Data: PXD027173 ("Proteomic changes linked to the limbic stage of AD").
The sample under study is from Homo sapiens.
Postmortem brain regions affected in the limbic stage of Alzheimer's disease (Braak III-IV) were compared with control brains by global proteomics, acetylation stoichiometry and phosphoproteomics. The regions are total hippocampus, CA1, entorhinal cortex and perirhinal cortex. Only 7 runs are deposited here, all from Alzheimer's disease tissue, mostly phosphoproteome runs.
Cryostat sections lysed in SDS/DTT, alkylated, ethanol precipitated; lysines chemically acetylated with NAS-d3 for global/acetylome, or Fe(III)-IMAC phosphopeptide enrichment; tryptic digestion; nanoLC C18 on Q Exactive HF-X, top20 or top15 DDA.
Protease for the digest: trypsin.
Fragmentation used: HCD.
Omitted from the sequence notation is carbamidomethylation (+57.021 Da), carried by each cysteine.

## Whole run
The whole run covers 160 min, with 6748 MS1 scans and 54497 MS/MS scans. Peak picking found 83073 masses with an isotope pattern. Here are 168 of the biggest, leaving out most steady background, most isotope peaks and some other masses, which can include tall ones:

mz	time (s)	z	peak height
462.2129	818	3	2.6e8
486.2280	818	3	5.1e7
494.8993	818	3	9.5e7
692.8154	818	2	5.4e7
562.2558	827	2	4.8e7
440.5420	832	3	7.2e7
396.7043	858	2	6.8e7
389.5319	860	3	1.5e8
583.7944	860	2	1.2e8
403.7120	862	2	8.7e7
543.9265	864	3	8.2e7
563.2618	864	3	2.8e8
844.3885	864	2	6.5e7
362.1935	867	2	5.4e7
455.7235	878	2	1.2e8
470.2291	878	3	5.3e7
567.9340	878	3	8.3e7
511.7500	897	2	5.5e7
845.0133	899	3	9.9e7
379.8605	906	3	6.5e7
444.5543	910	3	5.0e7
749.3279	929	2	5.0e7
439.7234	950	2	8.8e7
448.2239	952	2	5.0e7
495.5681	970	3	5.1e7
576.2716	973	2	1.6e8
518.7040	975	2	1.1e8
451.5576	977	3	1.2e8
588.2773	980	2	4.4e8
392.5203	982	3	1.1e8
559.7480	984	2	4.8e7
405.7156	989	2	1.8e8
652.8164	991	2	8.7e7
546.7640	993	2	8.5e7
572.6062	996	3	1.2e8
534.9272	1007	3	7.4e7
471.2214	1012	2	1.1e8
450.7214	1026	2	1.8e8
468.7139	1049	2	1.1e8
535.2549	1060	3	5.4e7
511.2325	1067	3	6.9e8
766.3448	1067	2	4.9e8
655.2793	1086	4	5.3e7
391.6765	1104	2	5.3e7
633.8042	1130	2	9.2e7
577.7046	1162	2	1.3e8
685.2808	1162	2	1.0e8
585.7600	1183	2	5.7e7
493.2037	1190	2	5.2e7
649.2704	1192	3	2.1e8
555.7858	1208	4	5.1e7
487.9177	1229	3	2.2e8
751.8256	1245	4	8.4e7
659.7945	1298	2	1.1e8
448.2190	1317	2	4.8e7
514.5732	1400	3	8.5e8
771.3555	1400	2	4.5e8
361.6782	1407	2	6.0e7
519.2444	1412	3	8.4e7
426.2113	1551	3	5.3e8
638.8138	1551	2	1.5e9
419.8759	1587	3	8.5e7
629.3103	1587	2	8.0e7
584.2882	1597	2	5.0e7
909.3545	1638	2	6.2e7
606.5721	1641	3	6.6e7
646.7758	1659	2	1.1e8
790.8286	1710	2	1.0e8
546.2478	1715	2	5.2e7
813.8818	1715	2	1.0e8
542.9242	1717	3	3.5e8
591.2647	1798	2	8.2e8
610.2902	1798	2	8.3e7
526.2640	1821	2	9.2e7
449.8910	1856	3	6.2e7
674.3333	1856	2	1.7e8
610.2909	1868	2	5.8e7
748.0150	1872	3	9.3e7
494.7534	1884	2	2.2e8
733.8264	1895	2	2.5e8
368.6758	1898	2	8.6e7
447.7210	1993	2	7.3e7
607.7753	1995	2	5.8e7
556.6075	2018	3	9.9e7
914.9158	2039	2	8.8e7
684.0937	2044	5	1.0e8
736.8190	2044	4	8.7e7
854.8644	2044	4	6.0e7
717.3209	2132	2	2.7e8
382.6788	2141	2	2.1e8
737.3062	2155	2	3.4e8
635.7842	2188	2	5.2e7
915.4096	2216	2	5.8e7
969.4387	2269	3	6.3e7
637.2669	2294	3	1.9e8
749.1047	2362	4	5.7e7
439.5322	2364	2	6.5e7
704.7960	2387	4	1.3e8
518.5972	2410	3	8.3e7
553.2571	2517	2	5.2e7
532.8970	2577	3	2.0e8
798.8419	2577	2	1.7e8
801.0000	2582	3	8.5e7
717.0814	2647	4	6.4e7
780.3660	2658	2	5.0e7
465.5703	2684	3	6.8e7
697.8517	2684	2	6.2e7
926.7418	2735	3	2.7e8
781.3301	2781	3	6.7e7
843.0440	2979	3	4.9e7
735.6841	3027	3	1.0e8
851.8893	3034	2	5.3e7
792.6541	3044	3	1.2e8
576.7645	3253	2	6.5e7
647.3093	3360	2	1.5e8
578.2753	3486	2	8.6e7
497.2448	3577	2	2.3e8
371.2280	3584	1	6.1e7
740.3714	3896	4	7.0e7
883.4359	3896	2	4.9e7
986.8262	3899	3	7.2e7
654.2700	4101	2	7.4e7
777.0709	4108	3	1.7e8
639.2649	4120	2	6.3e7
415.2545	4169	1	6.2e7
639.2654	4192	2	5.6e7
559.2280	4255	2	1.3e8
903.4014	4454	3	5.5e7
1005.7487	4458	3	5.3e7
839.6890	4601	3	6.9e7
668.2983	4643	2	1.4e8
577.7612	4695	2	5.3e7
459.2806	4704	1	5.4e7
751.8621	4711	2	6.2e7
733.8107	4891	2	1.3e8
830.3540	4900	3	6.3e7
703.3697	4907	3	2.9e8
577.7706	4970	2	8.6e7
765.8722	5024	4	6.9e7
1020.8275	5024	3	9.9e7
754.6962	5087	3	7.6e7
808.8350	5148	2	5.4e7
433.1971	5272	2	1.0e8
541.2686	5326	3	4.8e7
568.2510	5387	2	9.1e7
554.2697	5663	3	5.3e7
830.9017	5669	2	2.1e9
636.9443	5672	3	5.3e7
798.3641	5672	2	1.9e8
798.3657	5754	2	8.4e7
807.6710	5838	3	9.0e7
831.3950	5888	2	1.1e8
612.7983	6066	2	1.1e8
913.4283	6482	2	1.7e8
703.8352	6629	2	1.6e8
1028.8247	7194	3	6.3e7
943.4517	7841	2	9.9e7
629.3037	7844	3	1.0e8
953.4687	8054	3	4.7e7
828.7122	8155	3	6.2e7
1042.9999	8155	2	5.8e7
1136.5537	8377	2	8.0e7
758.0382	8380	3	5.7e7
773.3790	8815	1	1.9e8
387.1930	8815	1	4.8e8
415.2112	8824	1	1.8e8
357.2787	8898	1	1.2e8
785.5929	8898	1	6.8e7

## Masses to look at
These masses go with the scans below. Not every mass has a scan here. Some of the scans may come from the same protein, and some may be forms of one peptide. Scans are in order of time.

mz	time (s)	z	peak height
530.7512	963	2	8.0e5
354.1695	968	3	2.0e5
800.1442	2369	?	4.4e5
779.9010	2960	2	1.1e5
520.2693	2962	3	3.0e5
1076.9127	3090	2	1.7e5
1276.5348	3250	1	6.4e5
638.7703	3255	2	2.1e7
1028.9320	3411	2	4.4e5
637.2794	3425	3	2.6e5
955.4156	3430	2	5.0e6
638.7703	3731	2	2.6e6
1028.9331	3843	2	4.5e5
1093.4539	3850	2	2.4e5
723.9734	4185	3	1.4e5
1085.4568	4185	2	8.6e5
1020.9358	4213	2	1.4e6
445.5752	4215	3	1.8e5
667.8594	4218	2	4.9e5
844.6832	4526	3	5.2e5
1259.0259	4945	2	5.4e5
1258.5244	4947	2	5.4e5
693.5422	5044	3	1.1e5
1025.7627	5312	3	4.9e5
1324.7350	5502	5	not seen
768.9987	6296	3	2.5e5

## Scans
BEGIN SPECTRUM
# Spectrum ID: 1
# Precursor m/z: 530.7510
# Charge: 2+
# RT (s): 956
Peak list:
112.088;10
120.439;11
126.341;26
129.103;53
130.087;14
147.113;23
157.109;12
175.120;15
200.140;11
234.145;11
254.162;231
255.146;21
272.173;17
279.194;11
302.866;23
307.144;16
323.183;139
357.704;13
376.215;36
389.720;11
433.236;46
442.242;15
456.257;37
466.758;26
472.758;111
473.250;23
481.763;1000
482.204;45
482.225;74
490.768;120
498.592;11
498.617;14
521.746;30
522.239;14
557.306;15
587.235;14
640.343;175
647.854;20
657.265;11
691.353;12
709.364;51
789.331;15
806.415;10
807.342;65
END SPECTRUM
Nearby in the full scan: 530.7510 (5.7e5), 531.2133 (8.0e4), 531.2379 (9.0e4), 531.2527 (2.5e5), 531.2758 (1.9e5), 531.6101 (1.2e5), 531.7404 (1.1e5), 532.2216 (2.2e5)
Interpretation: SSDSDLSPPR [0.90]
Peaks accounted for: 175.120 y1 +R, 272.173 y2 +P, 456.257 y4 +SP, 789.331 b8, 157.109 y1-18, 254.162 y2-18, 255.146 y2-17, 587.235 b6-18, 521.746 precursor-18^2, 522.239 precursor-17^2, 112.088 R-17 immonium

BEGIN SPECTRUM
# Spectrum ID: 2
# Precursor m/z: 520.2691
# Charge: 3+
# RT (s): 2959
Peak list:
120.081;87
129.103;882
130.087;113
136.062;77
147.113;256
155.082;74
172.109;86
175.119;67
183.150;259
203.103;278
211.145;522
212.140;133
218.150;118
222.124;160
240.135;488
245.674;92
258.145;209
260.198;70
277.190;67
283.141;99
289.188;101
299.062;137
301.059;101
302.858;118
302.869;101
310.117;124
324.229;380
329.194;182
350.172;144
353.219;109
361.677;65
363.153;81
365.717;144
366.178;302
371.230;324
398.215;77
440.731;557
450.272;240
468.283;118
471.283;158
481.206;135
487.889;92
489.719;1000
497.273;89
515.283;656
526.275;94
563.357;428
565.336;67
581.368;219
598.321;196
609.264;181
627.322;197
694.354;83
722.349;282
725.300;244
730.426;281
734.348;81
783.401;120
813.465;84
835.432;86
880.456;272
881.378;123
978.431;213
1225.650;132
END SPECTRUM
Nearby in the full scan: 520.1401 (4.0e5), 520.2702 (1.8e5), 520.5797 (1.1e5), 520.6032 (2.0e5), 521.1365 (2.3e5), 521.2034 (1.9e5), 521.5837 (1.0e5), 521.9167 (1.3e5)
Interpretation: EKPLLPGQT(+79.97)PEAAK [0.95]
Peaks accounted for: 147.113 y1 +K, 218.150 y2 +A, 289.188 y3 +A, 515.283 y5 +PE, 881.378 y8 +GQT(+79.97), 978.431 y9 +P, 489.719 y9^2, 258.145 b2 +EK, 468.283 b4 +PL, 581.368 b5 +L, 129.103 y1-18, 130.087 y1-17, 497.273 y5-18, 598.321 y6-98, 783.401 y8-98, 880.456 y9-98, 440.731 y9-98^2, 481.206 y9-17^2, 240.135 b2-18, 450.272 b4-18, 563.357 b5-18, 155.082 int PG, 183.150 int PL-28, 211.145 int PL, 283.141 int PGQ, 324.229 int PLL

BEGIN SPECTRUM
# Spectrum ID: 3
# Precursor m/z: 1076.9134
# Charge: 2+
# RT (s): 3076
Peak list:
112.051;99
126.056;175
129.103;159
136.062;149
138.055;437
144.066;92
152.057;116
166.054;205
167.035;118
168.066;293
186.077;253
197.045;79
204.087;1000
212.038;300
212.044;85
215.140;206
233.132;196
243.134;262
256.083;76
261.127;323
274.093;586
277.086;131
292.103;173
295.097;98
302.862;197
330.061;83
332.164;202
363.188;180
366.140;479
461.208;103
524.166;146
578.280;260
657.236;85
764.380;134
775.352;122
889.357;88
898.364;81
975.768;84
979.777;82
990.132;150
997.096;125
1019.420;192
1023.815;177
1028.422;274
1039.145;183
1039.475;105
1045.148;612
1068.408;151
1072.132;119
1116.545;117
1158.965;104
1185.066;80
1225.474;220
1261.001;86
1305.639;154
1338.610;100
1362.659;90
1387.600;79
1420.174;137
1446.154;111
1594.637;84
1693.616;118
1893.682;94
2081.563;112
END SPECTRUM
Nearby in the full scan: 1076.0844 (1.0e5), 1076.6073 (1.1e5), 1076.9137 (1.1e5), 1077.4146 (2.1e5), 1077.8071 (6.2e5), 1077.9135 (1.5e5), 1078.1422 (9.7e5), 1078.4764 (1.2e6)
Interpretation: M(+15.99)LAESDES(+79.97)GDEESVSQTDK [0.75] or M(+15.99)LAES(+79.97)DESGDEESVSQTDK [0.10]
Positional isomers that this scan does not fully resolve.
Fragments explained for the first candidate: 363.188 y3 +TDK, 578.280 y5 +SQ, 764.380 y7 +SV, 261.127 b2 +M(+15.99)L, 332.164 b3 +A, 461.208 b4 +E, 129.103 y1-18, 1594.637 y15-98, 233.132 a2, 1068.408 precursor-17^2

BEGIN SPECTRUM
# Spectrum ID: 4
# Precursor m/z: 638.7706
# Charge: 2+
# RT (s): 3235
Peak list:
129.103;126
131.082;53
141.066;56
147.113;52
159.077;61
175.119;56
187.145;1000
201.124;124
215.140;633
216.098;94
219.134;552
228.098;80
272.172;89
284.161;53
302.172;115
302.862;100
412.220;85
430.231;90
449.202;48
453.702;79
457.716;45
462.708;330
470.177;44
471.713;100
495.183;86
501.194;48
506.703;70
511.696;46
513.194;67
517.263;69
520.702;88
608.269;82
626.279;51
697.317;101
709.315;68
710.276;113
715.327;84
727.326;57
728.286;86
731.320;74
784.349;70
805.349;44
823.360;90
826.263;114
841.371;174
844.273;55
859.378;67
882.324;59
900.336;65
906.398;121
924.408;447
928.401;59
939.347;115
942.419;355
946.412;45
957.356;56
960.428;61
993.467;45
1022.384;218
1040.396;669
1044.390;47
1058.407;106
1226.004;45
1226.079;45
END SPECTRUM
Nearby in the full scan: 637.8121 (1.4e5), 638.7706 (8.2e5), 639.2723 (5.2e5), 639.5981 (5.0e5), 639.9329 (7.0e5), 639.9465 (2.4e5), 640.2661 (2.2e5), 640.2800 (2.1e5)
Interpretation: TLSQSS(+79.97)ESGTLS [0.85] or TLSQSSES(+79.97)GTLS [0.10]
Positional isomers that this scan does not fully resolve.
Fragments explained for the first candidate: 219.134 y2 +LS, 215.140 b2 +TL, 302.172 b3 +S, 430.231 b4 +Q, 517.263 b5 +S, 900.336 b8 +S(+79.97)ES, 957.356 b9 +G, 1058.407 b10 +T, 201.124 y2-18, 1044.390 y10-18, 284.161 b3-18, 412.220 b4-18, 715.327 b7-98, 882.324 b8-18, 859.378 b9-98, 939.347 b9-18, 960.428 b10-98, 1040.396 b10-18, 187.145 a2, 131.082 int GT-28, 141.066 int GT-18, 159.077 int GT, 216.098 int SQ

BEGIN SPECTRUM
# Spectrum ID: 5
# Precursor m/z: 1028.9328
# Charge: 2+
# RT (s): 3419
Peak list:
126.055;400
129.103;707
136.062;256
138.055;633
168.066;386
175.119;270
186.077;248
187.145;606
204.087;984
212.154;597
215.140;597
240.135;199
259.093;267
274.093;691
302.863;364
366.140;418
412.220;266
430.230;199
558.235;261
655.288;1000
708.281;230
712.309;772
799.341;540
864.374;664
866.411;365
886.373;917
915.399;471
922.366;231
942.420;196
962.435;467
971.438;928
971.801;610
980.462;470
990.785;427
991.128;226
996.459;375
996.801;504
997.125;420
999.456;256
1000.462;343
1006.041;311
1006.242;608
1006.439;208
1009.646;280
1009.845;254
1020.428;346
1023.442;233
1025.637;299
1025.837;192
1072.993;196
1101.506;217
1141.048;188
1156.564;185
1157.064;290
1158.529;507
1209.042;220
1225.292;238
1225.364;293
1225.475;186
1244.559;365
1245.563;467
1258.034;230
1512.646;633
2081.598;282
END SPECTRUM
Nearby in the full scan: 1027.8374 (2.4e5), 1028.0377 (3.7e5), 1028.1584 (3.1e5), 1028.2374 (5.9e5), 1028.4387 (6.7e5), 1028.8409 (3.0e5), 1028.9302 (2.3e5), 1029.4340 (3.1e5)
Relative to scan 4, this peptide measures about 780.32 Da heavier. Shared peaks include that scan's b2 and b4. Moved by the same mass: scan 4's y2 to 999.456 (y10 here).
Interpretation: TLSQS(+79.97)SESGTLSSGPPGHTM(+15.99) [0.50] or TLSQSS(+79.97)ESGTLSSGPPGHTM(+15.99) [0.20] or TLSQS(+79.97)SESGTLSSGPP(+15.99)GHTM [0.10]
Positional isomers that this scan does not fully resolve.
Fragments explained for the first candidate: 558.235 y5, 655.288 y6 +P, 712.309 y7 +G, 799.341 y8 +S, 886.373 y9 +S, 999.456 y10 +L, 1244.559 y13 +SGT, 215.140 b2 +TL, 430.230 b4 +SQ, 412.220 b4-18, 187.145 a2, 1020.428 precursor-17^2, 1245.563 y13 iso1

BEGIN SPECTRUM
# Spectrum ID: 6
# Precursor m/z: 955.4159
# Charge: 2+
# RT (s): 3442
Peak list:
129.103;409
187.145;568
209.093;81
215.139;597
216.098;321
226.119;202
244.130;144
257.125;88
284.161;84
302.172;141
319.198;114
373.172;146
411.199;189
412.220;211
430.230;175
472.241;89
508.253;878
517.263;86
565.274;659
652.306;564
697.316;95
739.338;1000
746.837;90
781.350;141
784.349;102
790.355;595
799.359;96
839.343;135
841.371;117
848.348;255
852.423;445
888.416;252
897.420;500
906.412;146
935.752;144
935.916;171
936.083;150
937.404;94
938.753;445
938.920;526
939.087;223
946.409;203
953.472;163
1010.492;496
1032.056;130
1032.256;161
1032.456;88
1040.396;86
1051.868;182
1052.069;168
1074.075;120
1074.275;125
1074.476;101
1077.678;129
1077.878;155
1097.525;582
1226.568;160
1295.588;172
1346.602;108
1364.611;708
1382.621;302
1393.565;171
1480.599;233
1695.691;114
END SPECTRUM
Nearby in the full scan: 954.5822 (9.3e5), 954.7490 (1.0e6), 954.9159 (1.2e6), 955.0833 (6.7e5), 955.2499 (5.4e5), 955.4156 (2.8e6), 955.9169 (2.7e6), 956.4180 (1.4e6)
Against scan 4, the neutral mass is about 633.29 Da heavier. The peaks in common include scan 4's b2, b3, b4 and b5. Moved by the same mass: scan 4's y2 to 852.423 (y9 here).
Interpretation: TLSQSS(+79.97)ESGTLSSGPPGHT [0.98]
Peaks accounted for: 257.125 y2 +HT, 411.199 y4 +PG, 508.253 y5 +P, 565.274 y6 +G, 652.306 y7 +S, 739.338 y8 +S, 852.423 y9 +L, 953.472 y10 +T, 1010.492 y11 +G, 1097.525 y12 +S, 1226.568 y13 +E, 1393.565 y14 +S(+79.97), 1480.599 y15 +S, 1695.691 y17 +SQ, 848.348 y17^2, 215.139 b2 +TL, 302.172 b3 +S, 430.230 b4 +Q, 517.263 b5 +S, 1295.588 y14-98, 1382.621 y15-98, 799.359 y17-98^2, 839.343 y17-18^2, 284.161 b3-18, 412.220 b4-18, 1040.396 b10-18, 187.145 a2, 946.409 precursor-18^2, 216.098 int SQ

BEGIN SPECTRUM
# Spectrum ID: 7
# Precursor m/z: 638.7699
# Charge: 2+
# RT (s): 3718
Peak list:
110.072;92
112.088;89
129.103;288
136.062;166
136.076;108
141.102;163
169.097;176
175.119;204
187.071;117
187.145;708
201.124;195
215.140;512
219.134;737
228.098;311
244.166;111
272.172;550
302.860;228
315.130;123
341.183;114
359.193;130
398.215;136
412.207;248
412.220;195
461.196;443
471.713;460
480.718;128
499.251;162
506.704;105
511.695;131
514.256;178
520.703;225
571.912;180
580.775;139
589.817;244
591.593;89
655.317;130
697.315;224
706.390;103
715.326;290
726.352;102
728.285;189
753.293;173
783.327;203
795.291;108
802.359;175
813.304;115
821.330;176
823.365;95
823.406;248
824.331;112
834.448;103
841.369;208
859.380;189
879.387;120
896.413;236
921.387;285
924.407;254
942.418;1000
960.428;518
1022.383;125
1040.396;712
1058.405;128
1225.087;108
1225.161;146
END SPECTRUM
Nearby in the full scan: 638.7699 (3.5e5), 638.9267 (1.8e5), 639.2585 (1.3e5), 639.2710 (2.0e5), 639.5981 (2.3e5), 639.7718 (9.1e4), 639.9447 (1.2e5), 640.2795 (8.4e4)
Interpretation: TLS(+79.97)QSSESGTLS [0.45] or TLSQS(+79.97)SESGTLS [0.40] or TLSQSS(+79.97)ESGTLS [0.10]
Positional isomers that this scan does not fully resolve.
Fragments explained for the first candidate: 219.134 y2 +LS, 215.140 b2 +TL, 813.304 b7, 1058.405 b10 +SGT, 201.124 y2-18, 359.193 y4-18, 412.220 b4-98, 499.251 b5-98, 715.326 b7-98, 795.291 b7-18, 802.359 b8-98, 859.380 b9-98, 960.428 b10-98, 1040.396 b10-18, 187.145 a2

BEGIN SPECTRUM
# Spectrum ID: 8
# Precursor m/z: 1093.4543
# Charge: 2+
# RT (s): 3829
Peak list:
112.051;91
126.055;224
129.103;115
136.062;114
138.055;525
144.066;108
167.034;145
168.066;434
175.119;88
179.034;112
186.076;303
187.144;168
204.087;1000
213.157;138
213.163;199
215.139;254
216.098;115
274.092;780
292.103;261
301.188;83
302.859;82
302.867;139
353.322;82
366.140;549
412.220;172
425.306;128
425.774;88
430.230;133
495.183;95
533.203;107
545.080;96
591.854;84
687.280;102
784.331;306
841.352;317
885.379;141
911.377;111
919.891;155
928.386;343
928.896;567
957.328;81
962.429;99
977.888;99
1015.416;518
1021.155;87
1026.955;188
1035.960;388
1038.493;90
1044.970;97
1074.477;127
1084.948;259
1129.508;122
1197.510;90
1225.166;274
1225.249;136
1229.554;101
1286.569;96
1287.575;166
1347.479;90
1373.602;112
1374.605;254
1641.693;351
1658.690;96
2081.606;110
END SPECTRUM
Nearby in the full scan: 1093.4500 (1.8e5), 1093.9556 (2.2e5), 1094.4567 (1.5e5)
Relative to scan 6, this peptide measures about 276.08 Da heavier. The peaks in common include that scan's b2 and b4. Moved by the same mass: that scan's y2 to 533.203 (y4 here), y4 to 687.280 (y6 here), y5 to 784.331 (y7 here), y6 to 841.352 (y8 here), y7 to 928.386 (y9 here).
Interpretation: TLSQS(+79.97)SESGTLSSGPPGHTM(+15.99)E [0.50] or TLSQSS(+79.97)ESGTLSSGPPGHTM(+15.99)E [0.45]
Positional isomers that this scan does not fully resolve.
Fragments explained for the first candidate: 533.203 y4, 687.280 y6 +PG, 784.331 y7 +P, 841.352 y8 +G, 928.386 y9 +S, 1015.416 y10 +S, 1229.554 y12 +TL, 1286.569 y13 +G, 1373.602 y14 +S, 215.139 b2 +TL, 430.230 b4 +SQ, 1658.690 y17-98, 412.220 b4-18, 187.144 a2, 1084.948 precursor-17^2

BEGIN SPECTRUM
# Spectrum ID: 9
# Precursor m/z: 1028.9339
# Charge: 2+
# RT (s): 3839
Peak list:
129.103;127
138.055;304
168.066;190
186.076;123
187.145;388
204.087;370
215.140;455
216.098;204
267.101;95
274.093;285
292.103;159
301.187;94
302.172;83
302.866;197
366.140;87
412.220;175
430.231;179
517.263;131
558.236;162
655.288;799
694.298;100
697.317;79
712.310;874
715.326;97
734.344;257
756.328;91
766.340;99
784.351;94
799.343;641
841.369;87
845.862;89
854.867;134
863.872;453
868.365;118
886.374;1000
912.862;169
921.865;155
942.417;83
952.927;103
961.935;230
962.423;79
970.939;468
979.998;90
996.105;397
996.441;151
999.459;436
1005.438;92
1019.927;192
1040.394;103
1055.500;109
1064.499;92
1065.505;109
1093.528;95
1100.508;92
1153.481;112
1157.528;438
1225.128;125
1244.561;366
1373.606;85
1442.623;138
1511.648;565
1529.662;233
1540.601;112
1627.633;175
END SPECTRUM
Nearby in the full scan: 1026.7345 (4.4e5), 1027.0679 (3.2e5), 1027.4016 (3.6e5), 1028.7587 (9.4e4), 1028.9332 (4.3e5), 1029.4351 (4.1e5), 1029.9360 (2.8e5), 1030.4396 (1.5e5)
Against scan 6, the neutral mass is about 147.04 Da heavier. Shared peaks include that scan's b2, b3, b4 and b5. Shifted by that mass: that scan's y4 to 558.236 (y5 here), y5 to 655.288 (y6 here), y6 to 712.310 (y7 here), y7 to 799.343 (y8 here), y8 to 886.374 (y9 here).
Interpretation: TLSQSS(+79.97)ESGTLSSGPPGHTM(+15.99) [0.98]
Peaks accounted for: 267.101 y2 +TM(+15.99), 558.236 y5 +PGH, 655.288 y6 +P, 712.310 y7 +G, 799.343 y8 +S, 886.374 y9 +S, 999.459 y10 +L, 1100.508 y11 +T, 1157.528 y12 +G, 1244.561 y13 +S, 1373.606 y14 +E, 1540.601 y15 +S(+79.97), 1627.633 y16 +S, 921.865 y18^2 +SQ, 215.140 b2 +TL, 302.172 b3 +S, 430.231 b4 +Q, 517.263 b5 +S, 694.298 y7-18, 868.365 y9-18, 1093.528 y12-64, 1442.623 y15-98, 1529.662 y16-98, 912.862 y18-18^2, 412.220 b4-18, 715.326 b7-98, 1040.394 b10-18, 1153.481 b11-18, 187.145 a2, 1019.927 precursor-18^2, 216.098 int SQ

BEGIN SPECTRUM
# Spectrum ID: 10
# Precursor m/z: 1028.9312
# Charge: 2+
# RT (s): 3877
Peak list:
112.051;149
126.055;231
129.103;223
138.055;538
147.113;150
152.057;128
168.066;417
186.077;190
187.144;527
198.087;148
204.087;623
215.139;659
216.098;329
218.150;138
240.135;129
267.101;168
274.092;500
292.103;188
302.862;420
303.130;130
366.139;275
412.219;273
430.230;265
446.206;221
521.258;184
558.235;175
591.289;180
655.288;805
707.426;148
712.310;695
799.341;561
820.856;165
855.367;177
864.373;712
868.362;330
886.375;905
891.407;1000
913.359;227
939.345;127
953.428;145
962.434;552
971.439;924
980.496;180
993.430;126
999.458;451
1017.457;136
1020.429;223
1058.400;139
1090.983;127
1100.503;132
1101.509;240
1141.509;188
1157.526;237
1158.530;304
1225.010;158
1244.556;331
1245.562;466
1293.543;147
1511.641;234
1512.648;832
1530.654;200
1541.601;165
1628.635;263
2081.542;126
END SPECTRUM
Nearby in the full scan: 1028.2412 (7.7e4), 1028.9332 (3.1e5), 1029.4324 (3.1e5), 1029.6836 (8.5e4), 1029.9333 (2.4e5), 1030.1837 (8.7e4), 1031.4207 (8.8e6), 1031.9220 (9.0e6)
Same precursor as scan 9. A modification may sit on another residue here, which would move the fragments between the two sites. The peaks in common include scan 9's y6, y7, y8, y9, y10, y11, y12 and y13.
Interpretation: TLSQS(+79.97)SESGTLSSGPPGHTM(+15.99) [0.60] or TLSQSS(+79.97)ESGTLSSGPPGHTM(+15.99) [0.35]
Positional isomers that this scan does not fully resolve.
Fragments explained for the first candidate: 267.101 y2 +TM(+15.99), 558.235 y5 +PGH, 655.288 y6 +P, 712.310 y7 +G, 799.341 y8 +S, 886.375 y9 +S, 999.458 y10 +L, 1100.503 y11 +T, 1157.526 y12 +G, 1244.556 y13 +S, 215.139 b2 +TL, 430.230 b4 +SQ, 1058.400 b10, 591.289 y6-64, 868.362 y9-18, 913.359 y18-17^2, 412.219 b4-18, 939.345 b9-18, 187.144 a2, 1158.530 y12 iso1, 1245.562 y13 iso1

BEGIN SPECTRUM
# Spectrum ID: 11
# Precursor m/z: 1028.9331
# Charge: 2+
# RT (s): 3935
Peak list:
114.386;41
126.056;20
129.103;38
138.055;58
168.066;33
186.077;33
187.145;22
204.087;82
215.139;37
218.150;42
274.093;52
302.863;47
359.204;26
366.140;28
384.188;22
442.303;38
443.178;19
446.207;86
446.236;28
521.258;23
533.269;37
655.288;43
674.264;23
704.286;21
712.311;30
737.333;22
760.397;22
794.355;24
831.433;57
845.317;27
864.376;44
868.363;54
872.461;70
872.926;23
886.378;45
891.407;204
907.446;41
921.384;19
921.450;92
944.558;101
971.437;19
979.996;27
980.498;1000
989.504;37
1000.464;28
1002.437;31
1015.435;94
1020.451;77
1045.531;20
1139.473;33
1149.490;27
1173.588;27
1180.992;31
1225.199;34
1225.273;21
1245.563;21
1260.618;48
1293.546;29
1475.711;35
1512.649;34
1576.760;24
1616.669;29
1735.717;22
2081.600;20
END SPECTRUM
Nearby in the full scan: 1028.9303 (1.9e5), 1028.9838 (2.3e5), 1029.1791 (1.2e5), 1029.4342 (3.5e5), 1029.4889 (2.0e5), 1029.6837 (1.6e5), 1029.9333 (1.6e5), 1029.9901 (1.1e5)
Interpretation: TLSQSSESGT(+79.97)LSSGPPGHTM(+15.99) [0.10] or TLSQSSES(+79.97)GTLSSGPPGHTM(+15.99) [0.10] or TLS(+79.97)QSSESGTLSSGPP(+15.99)GHTM [0.05]
Positional isomers that this scan does not fully resolve.
Fragments explained for the first candidate: 655.288 y6, 712.311 y7 +G, 886.378 y9 +SS, 215.139 b2 +TL, 443.178 y4-18, 868.363 y9-18, 187.145 a2

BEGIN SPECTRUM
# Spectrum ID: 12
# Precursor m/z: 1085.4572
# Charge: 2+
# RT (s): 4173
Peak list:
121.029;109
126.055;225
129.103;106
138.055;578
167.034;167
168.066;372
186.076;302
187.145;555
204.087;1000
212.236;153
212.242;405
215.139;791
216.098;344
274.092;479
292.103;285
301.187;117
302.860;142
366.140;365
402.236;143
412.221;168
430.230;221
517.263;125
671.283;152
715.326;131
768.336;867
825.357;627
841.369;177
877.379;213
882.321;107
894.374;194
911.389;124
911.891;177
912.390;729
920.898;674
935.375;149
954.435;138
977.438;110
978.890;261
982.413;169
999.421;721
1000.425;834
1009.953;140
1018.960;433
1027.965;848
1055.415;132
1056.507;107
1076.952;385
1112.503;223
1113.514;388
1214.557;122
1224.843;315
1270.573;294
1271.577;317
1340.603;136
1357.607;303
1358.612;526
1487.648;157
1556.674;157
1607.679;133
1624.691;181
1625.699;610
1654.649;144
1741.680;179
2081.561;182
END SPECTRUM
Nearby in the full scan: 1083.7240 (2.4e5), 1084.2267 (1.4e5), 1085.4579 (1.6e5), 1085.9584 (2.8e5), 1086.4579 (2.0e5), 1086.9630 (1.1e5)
Compared with scan 6, the neutral mass is about 260.08 Da heavier. Shared peaks include that scan's b2, b4 and b5. Moved by the same mass: scan 6's y4 to 671.283 (y6 here), y5 to 768.336 (y7 here), y6 to 825.357 (y8 here), y7 to 912.390 (y9 here), y8 to 999.421 (y10 here).
Interpretation: TLSQSS(+79.97)ESGTLSSGPPGHTME [0.90] or TLSQS(+79.97)SESGTLSSGPPGHTME [0.05]
Positional isomers that this scan does not fully resolve.
Fragments explained for the first candidate: 671.283 y6, 768.336 y7 +P, 825.357 y8 +G, 912.390 y9 +S, 999.421 y10 +S, 1112.503 y11 +L, 1270.573 y13 +GT, 1357.607 y14 +S, 215.139 b2 +TL, 430.230 b4 +SQ, 517.263 b5 +S, 894.374 y9-18, 412.221 b4-18, 715.326 b7-98, 882.321 b8-18, 187.145 a2, 402.236 a4, 1076.952 precursor-17^2, 1000.425 y10 iso1, 1271.577 y13 iso1

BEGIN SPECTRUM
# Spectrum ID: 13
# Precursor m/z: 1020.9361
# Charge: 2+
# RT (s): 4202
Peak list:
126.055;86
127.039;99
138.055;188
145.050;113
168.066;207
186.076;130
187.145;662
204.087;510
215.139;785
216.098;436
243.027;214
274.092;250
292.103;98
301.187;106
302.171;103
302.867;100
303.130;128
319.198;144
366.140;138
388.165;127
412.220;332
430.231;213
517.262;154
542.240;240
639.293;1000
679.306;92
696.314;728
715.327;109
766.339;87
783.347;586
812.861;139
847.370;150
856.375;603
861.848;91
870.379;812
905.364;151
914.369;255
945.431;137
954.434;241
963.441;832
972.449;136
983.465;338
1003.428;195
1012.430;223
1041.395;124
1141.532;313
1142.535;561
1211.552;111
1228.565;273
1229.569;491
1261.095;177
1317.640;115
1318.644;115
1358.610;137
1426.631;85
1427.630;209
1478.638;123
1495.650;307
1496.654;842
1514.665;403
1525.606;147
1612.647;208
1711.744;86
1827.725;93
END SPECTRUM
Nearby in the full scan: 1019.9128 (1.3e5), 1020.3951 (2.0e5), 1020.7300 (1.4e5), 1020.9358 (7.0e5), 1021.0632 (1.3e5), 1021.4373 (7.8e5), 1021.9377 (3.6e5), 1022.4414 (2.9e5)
Against scan 9, this peptide measures about 16.00 Da lighter. Recurring here: that scan's b2, b3, b4 and b5. Moved by the same mass: that scan's y5 to 542.240, y6 to 639.293, y7 to 696.314, y8 to 783.347, y9 to 870.379.
Interpretation: TLSQSS(+79.97)ESGTLSSGPPGHTM [0.95]
Peaks accounted for: 388.165 y3 +HTM, 542.240 y5 +PG, 639.293 y6 +P, 696.314 y7 +G, 783.347 y8 +S, 870.379 y9 +S, 983.465 y10 +L, 1141.532 y12 +GT, 1228.565 y13 +S, 679.306 y14^2 +E, 215.139 b2 +TL, 302.171 b3 +S, 430.231 b4 +Q, 517.262 b5 +S, 1426.631 y15-98, 412.220 b4-18, 715.327 b7-98, 187.145 a2, 1012.430 precursor-17^2, 216.098 int SQ, 303.130 int SQS

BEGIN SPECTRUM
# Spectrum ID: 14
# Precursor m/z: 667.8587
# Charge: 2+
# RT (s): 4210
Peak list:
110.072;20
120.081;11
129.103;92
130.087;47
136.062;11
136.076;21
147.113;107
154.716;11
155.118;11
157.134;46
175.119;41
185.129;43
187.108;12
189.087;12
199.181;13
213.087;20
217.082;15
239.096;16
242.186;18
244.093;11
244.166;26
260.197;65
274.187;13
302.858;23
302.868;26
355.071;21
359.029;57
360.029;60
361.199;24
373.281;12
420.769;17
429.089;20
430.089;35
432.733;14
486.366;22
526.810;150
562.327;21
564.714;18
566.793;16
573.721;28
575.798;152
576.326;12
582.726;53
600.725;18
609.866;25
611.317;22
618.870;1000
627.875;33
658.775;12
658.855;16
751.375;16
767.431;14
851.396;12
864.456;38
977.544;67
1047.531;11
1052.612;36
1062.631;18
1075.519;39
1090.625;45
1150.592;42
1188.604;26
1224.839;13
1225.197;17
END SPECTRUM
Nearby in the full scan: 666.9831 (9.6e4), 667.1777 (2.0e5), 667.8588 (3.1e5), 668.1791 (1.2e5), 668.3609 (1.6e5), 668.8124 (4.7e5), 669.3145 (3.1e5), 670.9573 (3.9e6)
Interpretation: LAPDRES(+79.97)LLLK [0.99]
Peaks accounted for: 147.113 y1 +K, 260.197 y2 +L, 373.281 y3 +L, 486.366 y4 +L, 1150.592 y9, 575.798 y9^2, 611.317 y10^2 +A, 185.129 b2 +LA, 1075.519 b9, 1188.604 b10 +L, 129.103 y1-18, 130.087 y1-17, 242.186 y2-18, 420.769 y7-98^2, 1052.612 y9-98, 526.810 y9-98^2, 566.793 y9-18^2, 562.327 y10-98^2, 751.375 b7-98, 864.456 b8-98, 432.733 b8-98^2, 977.544 b9-98, 1090.625 b10-98, 157.134 a2, 1047.531 a9, 618.870 precursor-98^2, 658.855 precursor-18^2, 213.087 int PD

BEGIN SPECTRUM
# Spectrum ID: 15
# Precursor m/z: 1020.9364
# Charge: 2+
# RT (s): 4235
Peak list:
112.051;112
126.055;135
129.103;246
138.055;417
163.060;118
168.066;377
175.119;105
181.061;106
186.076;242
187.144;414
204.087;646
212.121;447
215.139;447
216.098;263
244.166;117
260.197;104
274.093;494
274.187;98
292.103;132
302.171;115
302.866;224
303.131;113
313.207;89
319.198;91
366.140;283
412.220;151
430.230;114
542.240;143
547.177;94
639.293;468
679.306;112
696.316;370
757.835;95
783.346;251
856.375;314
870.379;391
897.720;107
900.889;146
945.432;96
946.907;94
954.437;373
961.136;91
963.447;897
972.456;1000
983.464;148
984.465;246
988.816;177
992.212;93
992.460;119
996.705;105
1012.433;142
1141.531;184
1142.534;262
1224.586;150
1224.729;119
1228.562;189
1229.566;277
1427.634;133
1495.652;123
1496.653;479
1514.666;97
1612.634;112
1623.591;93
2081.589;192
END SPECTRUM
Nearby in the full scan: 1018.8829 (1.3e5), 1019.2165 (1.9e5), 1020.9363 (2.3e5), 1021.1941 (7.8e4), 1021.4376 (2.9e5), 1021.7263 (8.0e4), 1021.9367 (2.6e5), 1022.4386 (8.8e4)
Same precursor as scan 13. A modification may sit on another residue here, which would move the fragments between the two sites. Recurring here: scan 13's y6, y7, y8, y9, y10, y12, y13 and y14^2.
Interpretation: TLSQS(+79.97)SESGTLSSGPPGHTM [0.70] or TLSQSS(+79.97)ESGTLSSGPPGHTM [0.25]
Positional isomers that this scan does not fully resolve.
Fragments explained for the first candidate: 542.240 y5, 639.293 y6 +P, 696.316 y7 +G, 783.346 y8 +S, 870.379 y9 +S, 983.464 y10 +L, 1141.531 y12 +GT, 1228.562 y13 +S, 679.306 y14^2 +E, 215.139 b2 +TL, 302.171 b3 +S, 430.230 b4 +Q, 412.220 b4-18, 187.144 a2, 1229.566 y13 iso1

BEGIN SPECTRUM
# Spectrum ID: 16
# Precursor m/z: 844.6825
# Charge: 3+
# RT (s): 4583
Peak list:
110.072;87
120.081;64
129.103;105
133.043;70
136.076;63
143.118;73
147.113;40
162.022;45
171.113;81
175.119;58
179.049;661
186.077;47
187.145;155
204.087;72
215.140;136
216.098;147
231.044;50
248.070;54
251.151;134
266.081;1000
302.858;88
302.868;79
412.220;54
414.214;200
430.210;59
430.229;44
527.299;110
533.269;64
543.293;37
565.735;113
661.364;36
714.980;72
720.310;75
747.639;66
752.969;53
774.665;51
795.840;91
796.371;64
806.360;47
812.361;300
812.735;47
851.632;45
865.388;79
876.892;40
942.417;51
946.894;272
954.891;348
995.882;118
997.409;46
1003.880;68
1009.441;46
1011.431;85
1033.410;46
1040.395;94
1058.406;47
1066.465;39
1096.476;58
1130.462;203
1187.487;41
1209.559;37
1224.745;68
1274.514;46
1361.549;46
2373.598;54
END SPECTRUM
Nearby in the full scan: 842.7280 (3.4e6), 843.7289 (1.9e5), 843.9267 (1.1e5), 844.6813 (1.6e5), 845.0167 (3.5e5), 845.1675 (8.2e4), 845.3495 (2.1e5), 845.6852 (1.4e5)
Interpretation: TLSQSSES(+79.97)GTLSSGPPGHTM(+15.99)EVSC [0.30] or TLSQSS(+79.97)ESGTLSSGPPGHTM(+15.99)EVSC [0.30] or TLSQS(+79.97)SESGTLSSGPPGHTM(+15.99)EVSC [0.25]
Positional isomers that this scan does not fully resolve.
Fragments explained for the first candidate: 179.049 y1 +C, 266.081 y2 +S, 1033.410 y9, 1130.462 y10 +P, 565.735 y10^2, 1187.487 y11 +G, 1274.514 y12 +S, 1361.549 y13 +S, 215.140 b2 +TL, 430.229 b4 +SQ, 1058.406 b10, 248.070 y2-18, 1066.465 y10-64, 412.220 b4-18, 1040.395 b10-18, 187.145 a2, 216.098 int SQ, 110.072 H immonium, 133.043 C(cam) immonium

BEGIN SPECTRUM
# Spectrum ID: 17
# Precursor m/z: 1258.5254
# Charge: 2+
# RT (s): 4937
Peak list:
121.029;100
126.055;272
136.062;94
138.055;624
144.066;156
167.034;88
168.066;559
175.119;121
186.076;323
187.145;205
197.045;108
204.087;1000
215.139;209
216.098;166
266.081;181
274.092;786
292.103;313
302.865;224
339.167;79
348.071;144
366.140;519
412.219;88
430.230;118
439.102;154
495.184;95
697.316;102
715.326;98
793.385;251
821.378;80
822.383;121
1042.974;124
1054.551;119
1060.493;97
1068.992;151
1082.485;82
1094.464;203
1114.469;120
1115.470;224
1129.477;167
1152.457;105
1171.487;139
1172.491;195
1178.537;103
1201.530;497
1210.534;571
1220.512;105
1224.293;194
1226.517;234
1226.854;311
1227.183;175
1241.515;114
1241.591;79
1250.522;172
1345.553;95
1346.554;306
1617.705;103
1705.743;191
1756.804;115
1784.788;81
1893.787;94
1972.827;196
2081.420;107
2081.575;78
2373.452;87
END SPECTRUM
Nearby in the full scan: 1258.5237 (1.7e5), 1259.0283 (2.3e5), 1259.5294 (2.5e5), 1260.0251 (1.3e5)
Interpretation: TLSQSSESGT(+79.97)LSSGPPGHTMEVSC [0.30] or TLSQSSESGTLSS(+79.97)GPPGHTMEVSC [0.15] or TLSQSSES(+79.97)GTLSSGPPGHTMEVSC [0.15] or TLSQSSESGTLS(+79.97)SGPPGHTMEVSC [0.10]
Positional isomers that this scan does not fully resolve.
Fragments explained for the first candidate: 266.081 y2 +SC, 1114.469 y10, 215.139 b2 +TL, 430.230 b4 +SQ, 1171.487 b11, 1345.553 b13 +SS, 412.219 b4-18, 715.326 b7-18, 187.145 a2, 1172.491 b11 iso1

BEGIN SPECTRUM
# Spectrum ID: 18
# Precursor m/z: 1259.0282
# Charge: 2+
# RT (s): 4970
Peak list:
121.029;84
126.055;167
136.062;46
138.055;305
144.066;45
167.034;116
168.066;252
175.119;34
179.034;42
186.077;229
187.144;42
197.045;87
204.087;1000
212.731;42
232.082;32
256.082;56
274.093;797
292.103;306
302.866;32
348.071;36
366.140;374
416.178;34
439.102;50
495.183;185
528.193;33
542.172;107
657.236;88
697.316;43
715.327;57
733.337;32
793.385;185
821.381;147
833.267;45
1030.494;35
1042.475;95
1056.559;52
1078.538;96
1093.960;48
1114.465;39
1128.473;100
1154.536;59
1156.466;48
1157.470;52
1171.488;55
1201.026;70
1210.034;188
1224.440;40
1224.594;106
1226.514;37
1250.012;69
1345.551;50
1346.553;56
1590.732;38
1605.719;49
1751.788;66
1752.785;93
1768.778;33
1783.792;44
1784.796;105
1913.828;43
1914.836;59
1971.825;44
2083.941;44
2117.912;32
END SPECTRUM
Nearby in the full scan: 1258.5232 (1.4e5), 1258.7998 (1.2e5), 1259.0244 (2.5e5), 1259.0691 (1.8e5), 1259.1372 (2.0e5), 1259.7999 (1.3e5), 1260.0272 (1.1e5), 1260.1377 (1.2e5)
Interpretation: TLSQSSESGT(+79.97)LSSGPPGHTMEVSC at M+1 [0.30] or TLSQSSES(+79.97)GTLSSGPPGHTMEVSC at M+1 [0.15] or TLSQSSESGTLS(+79.97)SGPPGHTMEVSC at M+1 [0.10]
Positional isomers that this scan does not fully resolve.
Fragments explained for the first candidate: 1114.465 y10, 733.337 b7, 1171.488 b11, 1345.551 b13 +SS, 715.327 b7-18, 187.144 a2, 1250.012 precursor-17^2, 1346.553 b13 iso1

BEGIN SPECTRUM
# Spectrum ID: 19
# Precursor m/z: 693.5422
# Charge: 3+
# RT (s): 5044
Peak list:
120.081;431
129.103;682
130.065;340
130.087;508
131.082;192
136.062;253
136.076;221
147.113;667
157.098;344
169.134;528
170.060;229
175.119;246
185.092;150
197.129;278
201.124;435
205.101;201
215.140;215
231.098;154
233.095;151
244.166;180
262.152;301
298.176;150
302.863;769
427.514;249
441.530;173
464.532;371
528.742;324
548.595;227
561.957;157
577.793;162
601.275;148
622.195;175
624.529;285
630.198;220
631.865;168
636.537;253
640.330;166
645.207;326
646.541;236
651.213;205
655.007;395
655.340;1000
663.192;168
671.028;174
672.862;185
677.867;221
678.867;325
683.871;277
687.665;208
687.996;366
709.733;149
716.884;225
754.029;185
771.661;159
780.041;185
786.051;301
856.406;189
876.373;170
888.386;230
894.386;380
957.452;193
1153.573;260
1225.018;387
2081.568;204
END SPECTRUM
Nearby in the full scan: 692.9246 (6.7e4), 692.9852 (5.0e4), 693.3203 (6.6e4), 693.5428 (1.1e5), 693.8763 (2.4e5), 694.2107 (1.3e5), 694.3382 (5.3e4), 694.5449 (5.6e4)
Interpretation: no reliable match

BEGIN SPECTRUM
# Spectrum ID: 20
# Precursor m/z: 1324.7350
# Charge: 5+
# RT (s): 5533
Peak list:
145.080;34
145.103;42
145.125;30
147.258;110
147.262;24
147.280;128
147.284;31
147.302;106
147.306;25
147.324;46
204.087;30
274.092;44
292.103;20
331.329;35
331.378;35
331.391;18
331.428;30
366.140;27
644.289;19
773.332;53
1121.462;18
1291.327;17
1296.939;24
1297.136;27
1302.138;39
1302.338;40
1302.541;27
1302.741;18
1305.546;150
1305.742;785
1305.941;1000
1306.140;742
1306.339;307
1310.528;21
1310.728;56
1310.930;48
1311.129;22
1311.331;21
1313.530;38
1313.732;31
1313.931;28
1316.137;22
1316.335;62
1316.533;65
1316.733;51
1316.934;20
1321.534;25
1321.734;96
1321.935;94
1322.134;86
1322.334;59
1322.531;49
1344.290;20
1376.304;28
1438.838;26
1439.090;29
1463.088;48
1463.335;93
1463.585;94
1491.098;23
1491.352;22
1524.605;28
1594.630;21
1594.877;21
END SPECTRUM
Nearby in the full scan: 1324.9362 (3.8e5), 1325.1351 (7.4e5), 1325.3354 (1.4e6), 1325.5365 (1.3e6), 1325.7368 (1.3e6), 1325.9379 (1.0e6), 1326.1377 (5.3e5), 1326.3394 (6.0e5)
Interpretation: unknown

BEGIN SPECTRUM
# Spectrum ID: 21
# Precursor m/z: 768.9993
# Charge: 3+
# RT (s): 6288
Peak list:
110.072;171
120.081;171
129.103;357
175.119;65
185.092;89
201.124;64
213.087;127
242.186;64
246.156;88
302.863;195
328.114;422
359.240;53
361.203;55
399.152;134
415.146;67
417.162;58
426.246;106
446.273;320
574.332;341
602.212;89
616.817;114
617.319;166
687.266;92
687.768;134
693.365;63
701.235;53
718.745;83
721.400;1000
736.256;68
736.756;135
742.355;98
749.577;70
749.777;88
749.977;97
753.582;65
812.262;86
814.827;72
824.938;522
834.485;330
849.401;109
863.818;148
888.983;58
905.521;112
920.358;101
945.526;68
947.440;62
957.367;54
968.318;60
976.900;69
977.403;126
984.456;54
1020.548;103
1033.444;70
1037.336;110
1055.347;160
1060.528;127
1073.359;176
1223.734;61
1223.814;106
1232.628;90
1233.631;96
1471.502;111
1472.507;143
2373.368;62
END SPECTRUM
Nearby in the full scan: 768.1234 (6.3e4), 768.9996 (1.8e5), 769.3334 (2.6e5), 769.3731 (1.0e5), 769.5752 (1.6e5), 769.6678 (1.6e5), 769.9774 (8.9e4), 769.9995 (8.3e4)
Interpretation: SGSAHEY(+79.97)SSSPDDAIFQSLAR [0.50] or SGS(+79.97)AHEYSSSPDDAIFQSLAR [0.30] or S(+79.97)GSAHEYSSSPDDAIFQSLAR [0.20]
Positional isomers that this scan does not fully resolve.
Fragments explained for the first candidate: 175.119 y1 +R, 246.156 y2 +A, 359.240 y3 +L, 446.273 y4 +S, 574.332 y5 +Q, 721.400 y6 +F, 361.203 y6^2, 834.485 y7 +I, 905.521 y8 +A, 1020.548 y9 +D, 1232.628 y11 +PD, 616.817 y11^2, 812.262 b7, 1073.359 b10 +SSS, 1471.502 b14, 736.256 b14^2, 968.318 b9-18, 1055.347 b10-18, 185.092 int SP, 201.124 int SL, 213.087 int PD, 328.114 int PDD, 399.152 int PDDA, 415.146 int SPDD, 110.072 H immonium, 120.081 F immonium, 617.319 y11^2 iso1, 1233.631 y11 iso1, 1472.507 b14 iso1

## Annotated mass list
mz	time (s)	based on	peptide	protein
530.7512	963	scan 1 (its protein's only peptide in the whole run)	SSDSDLSPPR	BUD13 (rests on one peptide)
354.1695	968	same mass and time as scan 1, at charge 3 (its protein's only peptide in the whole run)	SSDSDLSPPR	BUD13 (rests on one peptide)
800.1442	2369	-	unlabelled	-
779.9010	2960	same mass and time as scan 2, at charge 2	EKPLLPGQT(+79.97)PEAAK	NDRG2
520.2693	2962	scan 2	EKPLLPGQT(+79.97)PEAAK	NDRG2
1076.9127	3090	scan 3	M(+15.99)LAESDES(+79.97)GDEESVSQTDK (site uncertain)	OSBP
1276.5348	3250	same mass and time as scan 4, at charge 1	TLSQSS(+79.97)ESGTLS (site uncertain)	NDRG2
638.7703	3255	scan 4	TLSQSS(+79.97)ESGTLS (site uncertain)	NDRG2
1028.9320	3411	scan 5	TLSQS(+79.97)SESGTLSSGPPGHTM(+15.99) (site uncertain)	NDRG2
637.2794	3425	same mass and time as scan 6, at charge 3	TLSQSS(+79.97)ESGTLSSGPPGHT	NDRG2
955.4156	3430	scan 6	TLSQSS(+79.97)ESGTLSSGPPGHT	NDRG2
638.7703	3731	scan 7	TLS(+79.97)QSSESGTLS (site uncertain)	NDRG2
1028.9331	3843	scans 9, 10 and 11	TLSQSS(+79.97)ESGTLSSGPPGHTM(+15.99)	NDRG2
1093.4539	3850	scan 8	TLSQS(+79.97)SESGTLSSGPPGHTM(+15.99)E (site uncertain)	NDRG2
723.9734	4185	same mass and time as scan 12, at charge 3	TLSQSS(+79.97)ESGTLSSGPPGHTME (site uncertain)	NDRG2
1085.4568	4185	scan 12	TLSQSS(+79.97)ESGTLSSGPPGHTME (site uncertain)	NDRG2
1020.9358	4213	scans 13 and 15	TLSQSS(+79.97)ESGTLSSGPPGHTM	NDRG2
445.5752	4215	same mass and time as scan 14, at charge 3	LAPDRES(+79.97)LLLK	ARHGAP5
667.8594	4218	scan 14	LAPDRES(+79.97)LLLK	ARHGAP5
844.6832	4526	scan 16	TLSQSSES(+79.97)GTLSSGPPGHTM(+15.99)EVSC (site uncertain)	NDRG2
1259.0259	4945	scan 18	TLSQSSESGT(+79.97)LSSGPPGHTMEVSC at M+1 (only a guess)	NDRG2, if the peptide is right
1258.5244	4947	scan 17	TLSQSSESGT(+79.97)LSSGPPGHTMEVSC (only a guess)	NDRG2, if the peptide is right
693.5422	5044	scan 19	unlabelled	-
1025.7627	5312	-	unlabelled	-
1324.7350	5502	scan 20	unlabelled	-
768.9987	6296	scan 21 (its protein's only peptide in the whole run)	SGSAHEY(+79.97)SSSPDDAIFQSLAR (site uncertain)	CPE (rests on one peptide)

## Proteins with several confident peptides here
- Scans 2, 4, 5, 6, 7, 8, 9, 10, 12, 13, 15 and 16: 6 peptides of Protein NDRG2 (NDRG2, Q9UN36). These scans cover residues 12-25 and 348-371 of its 371 residues. Scans 11, 17 and 18 may belong here too.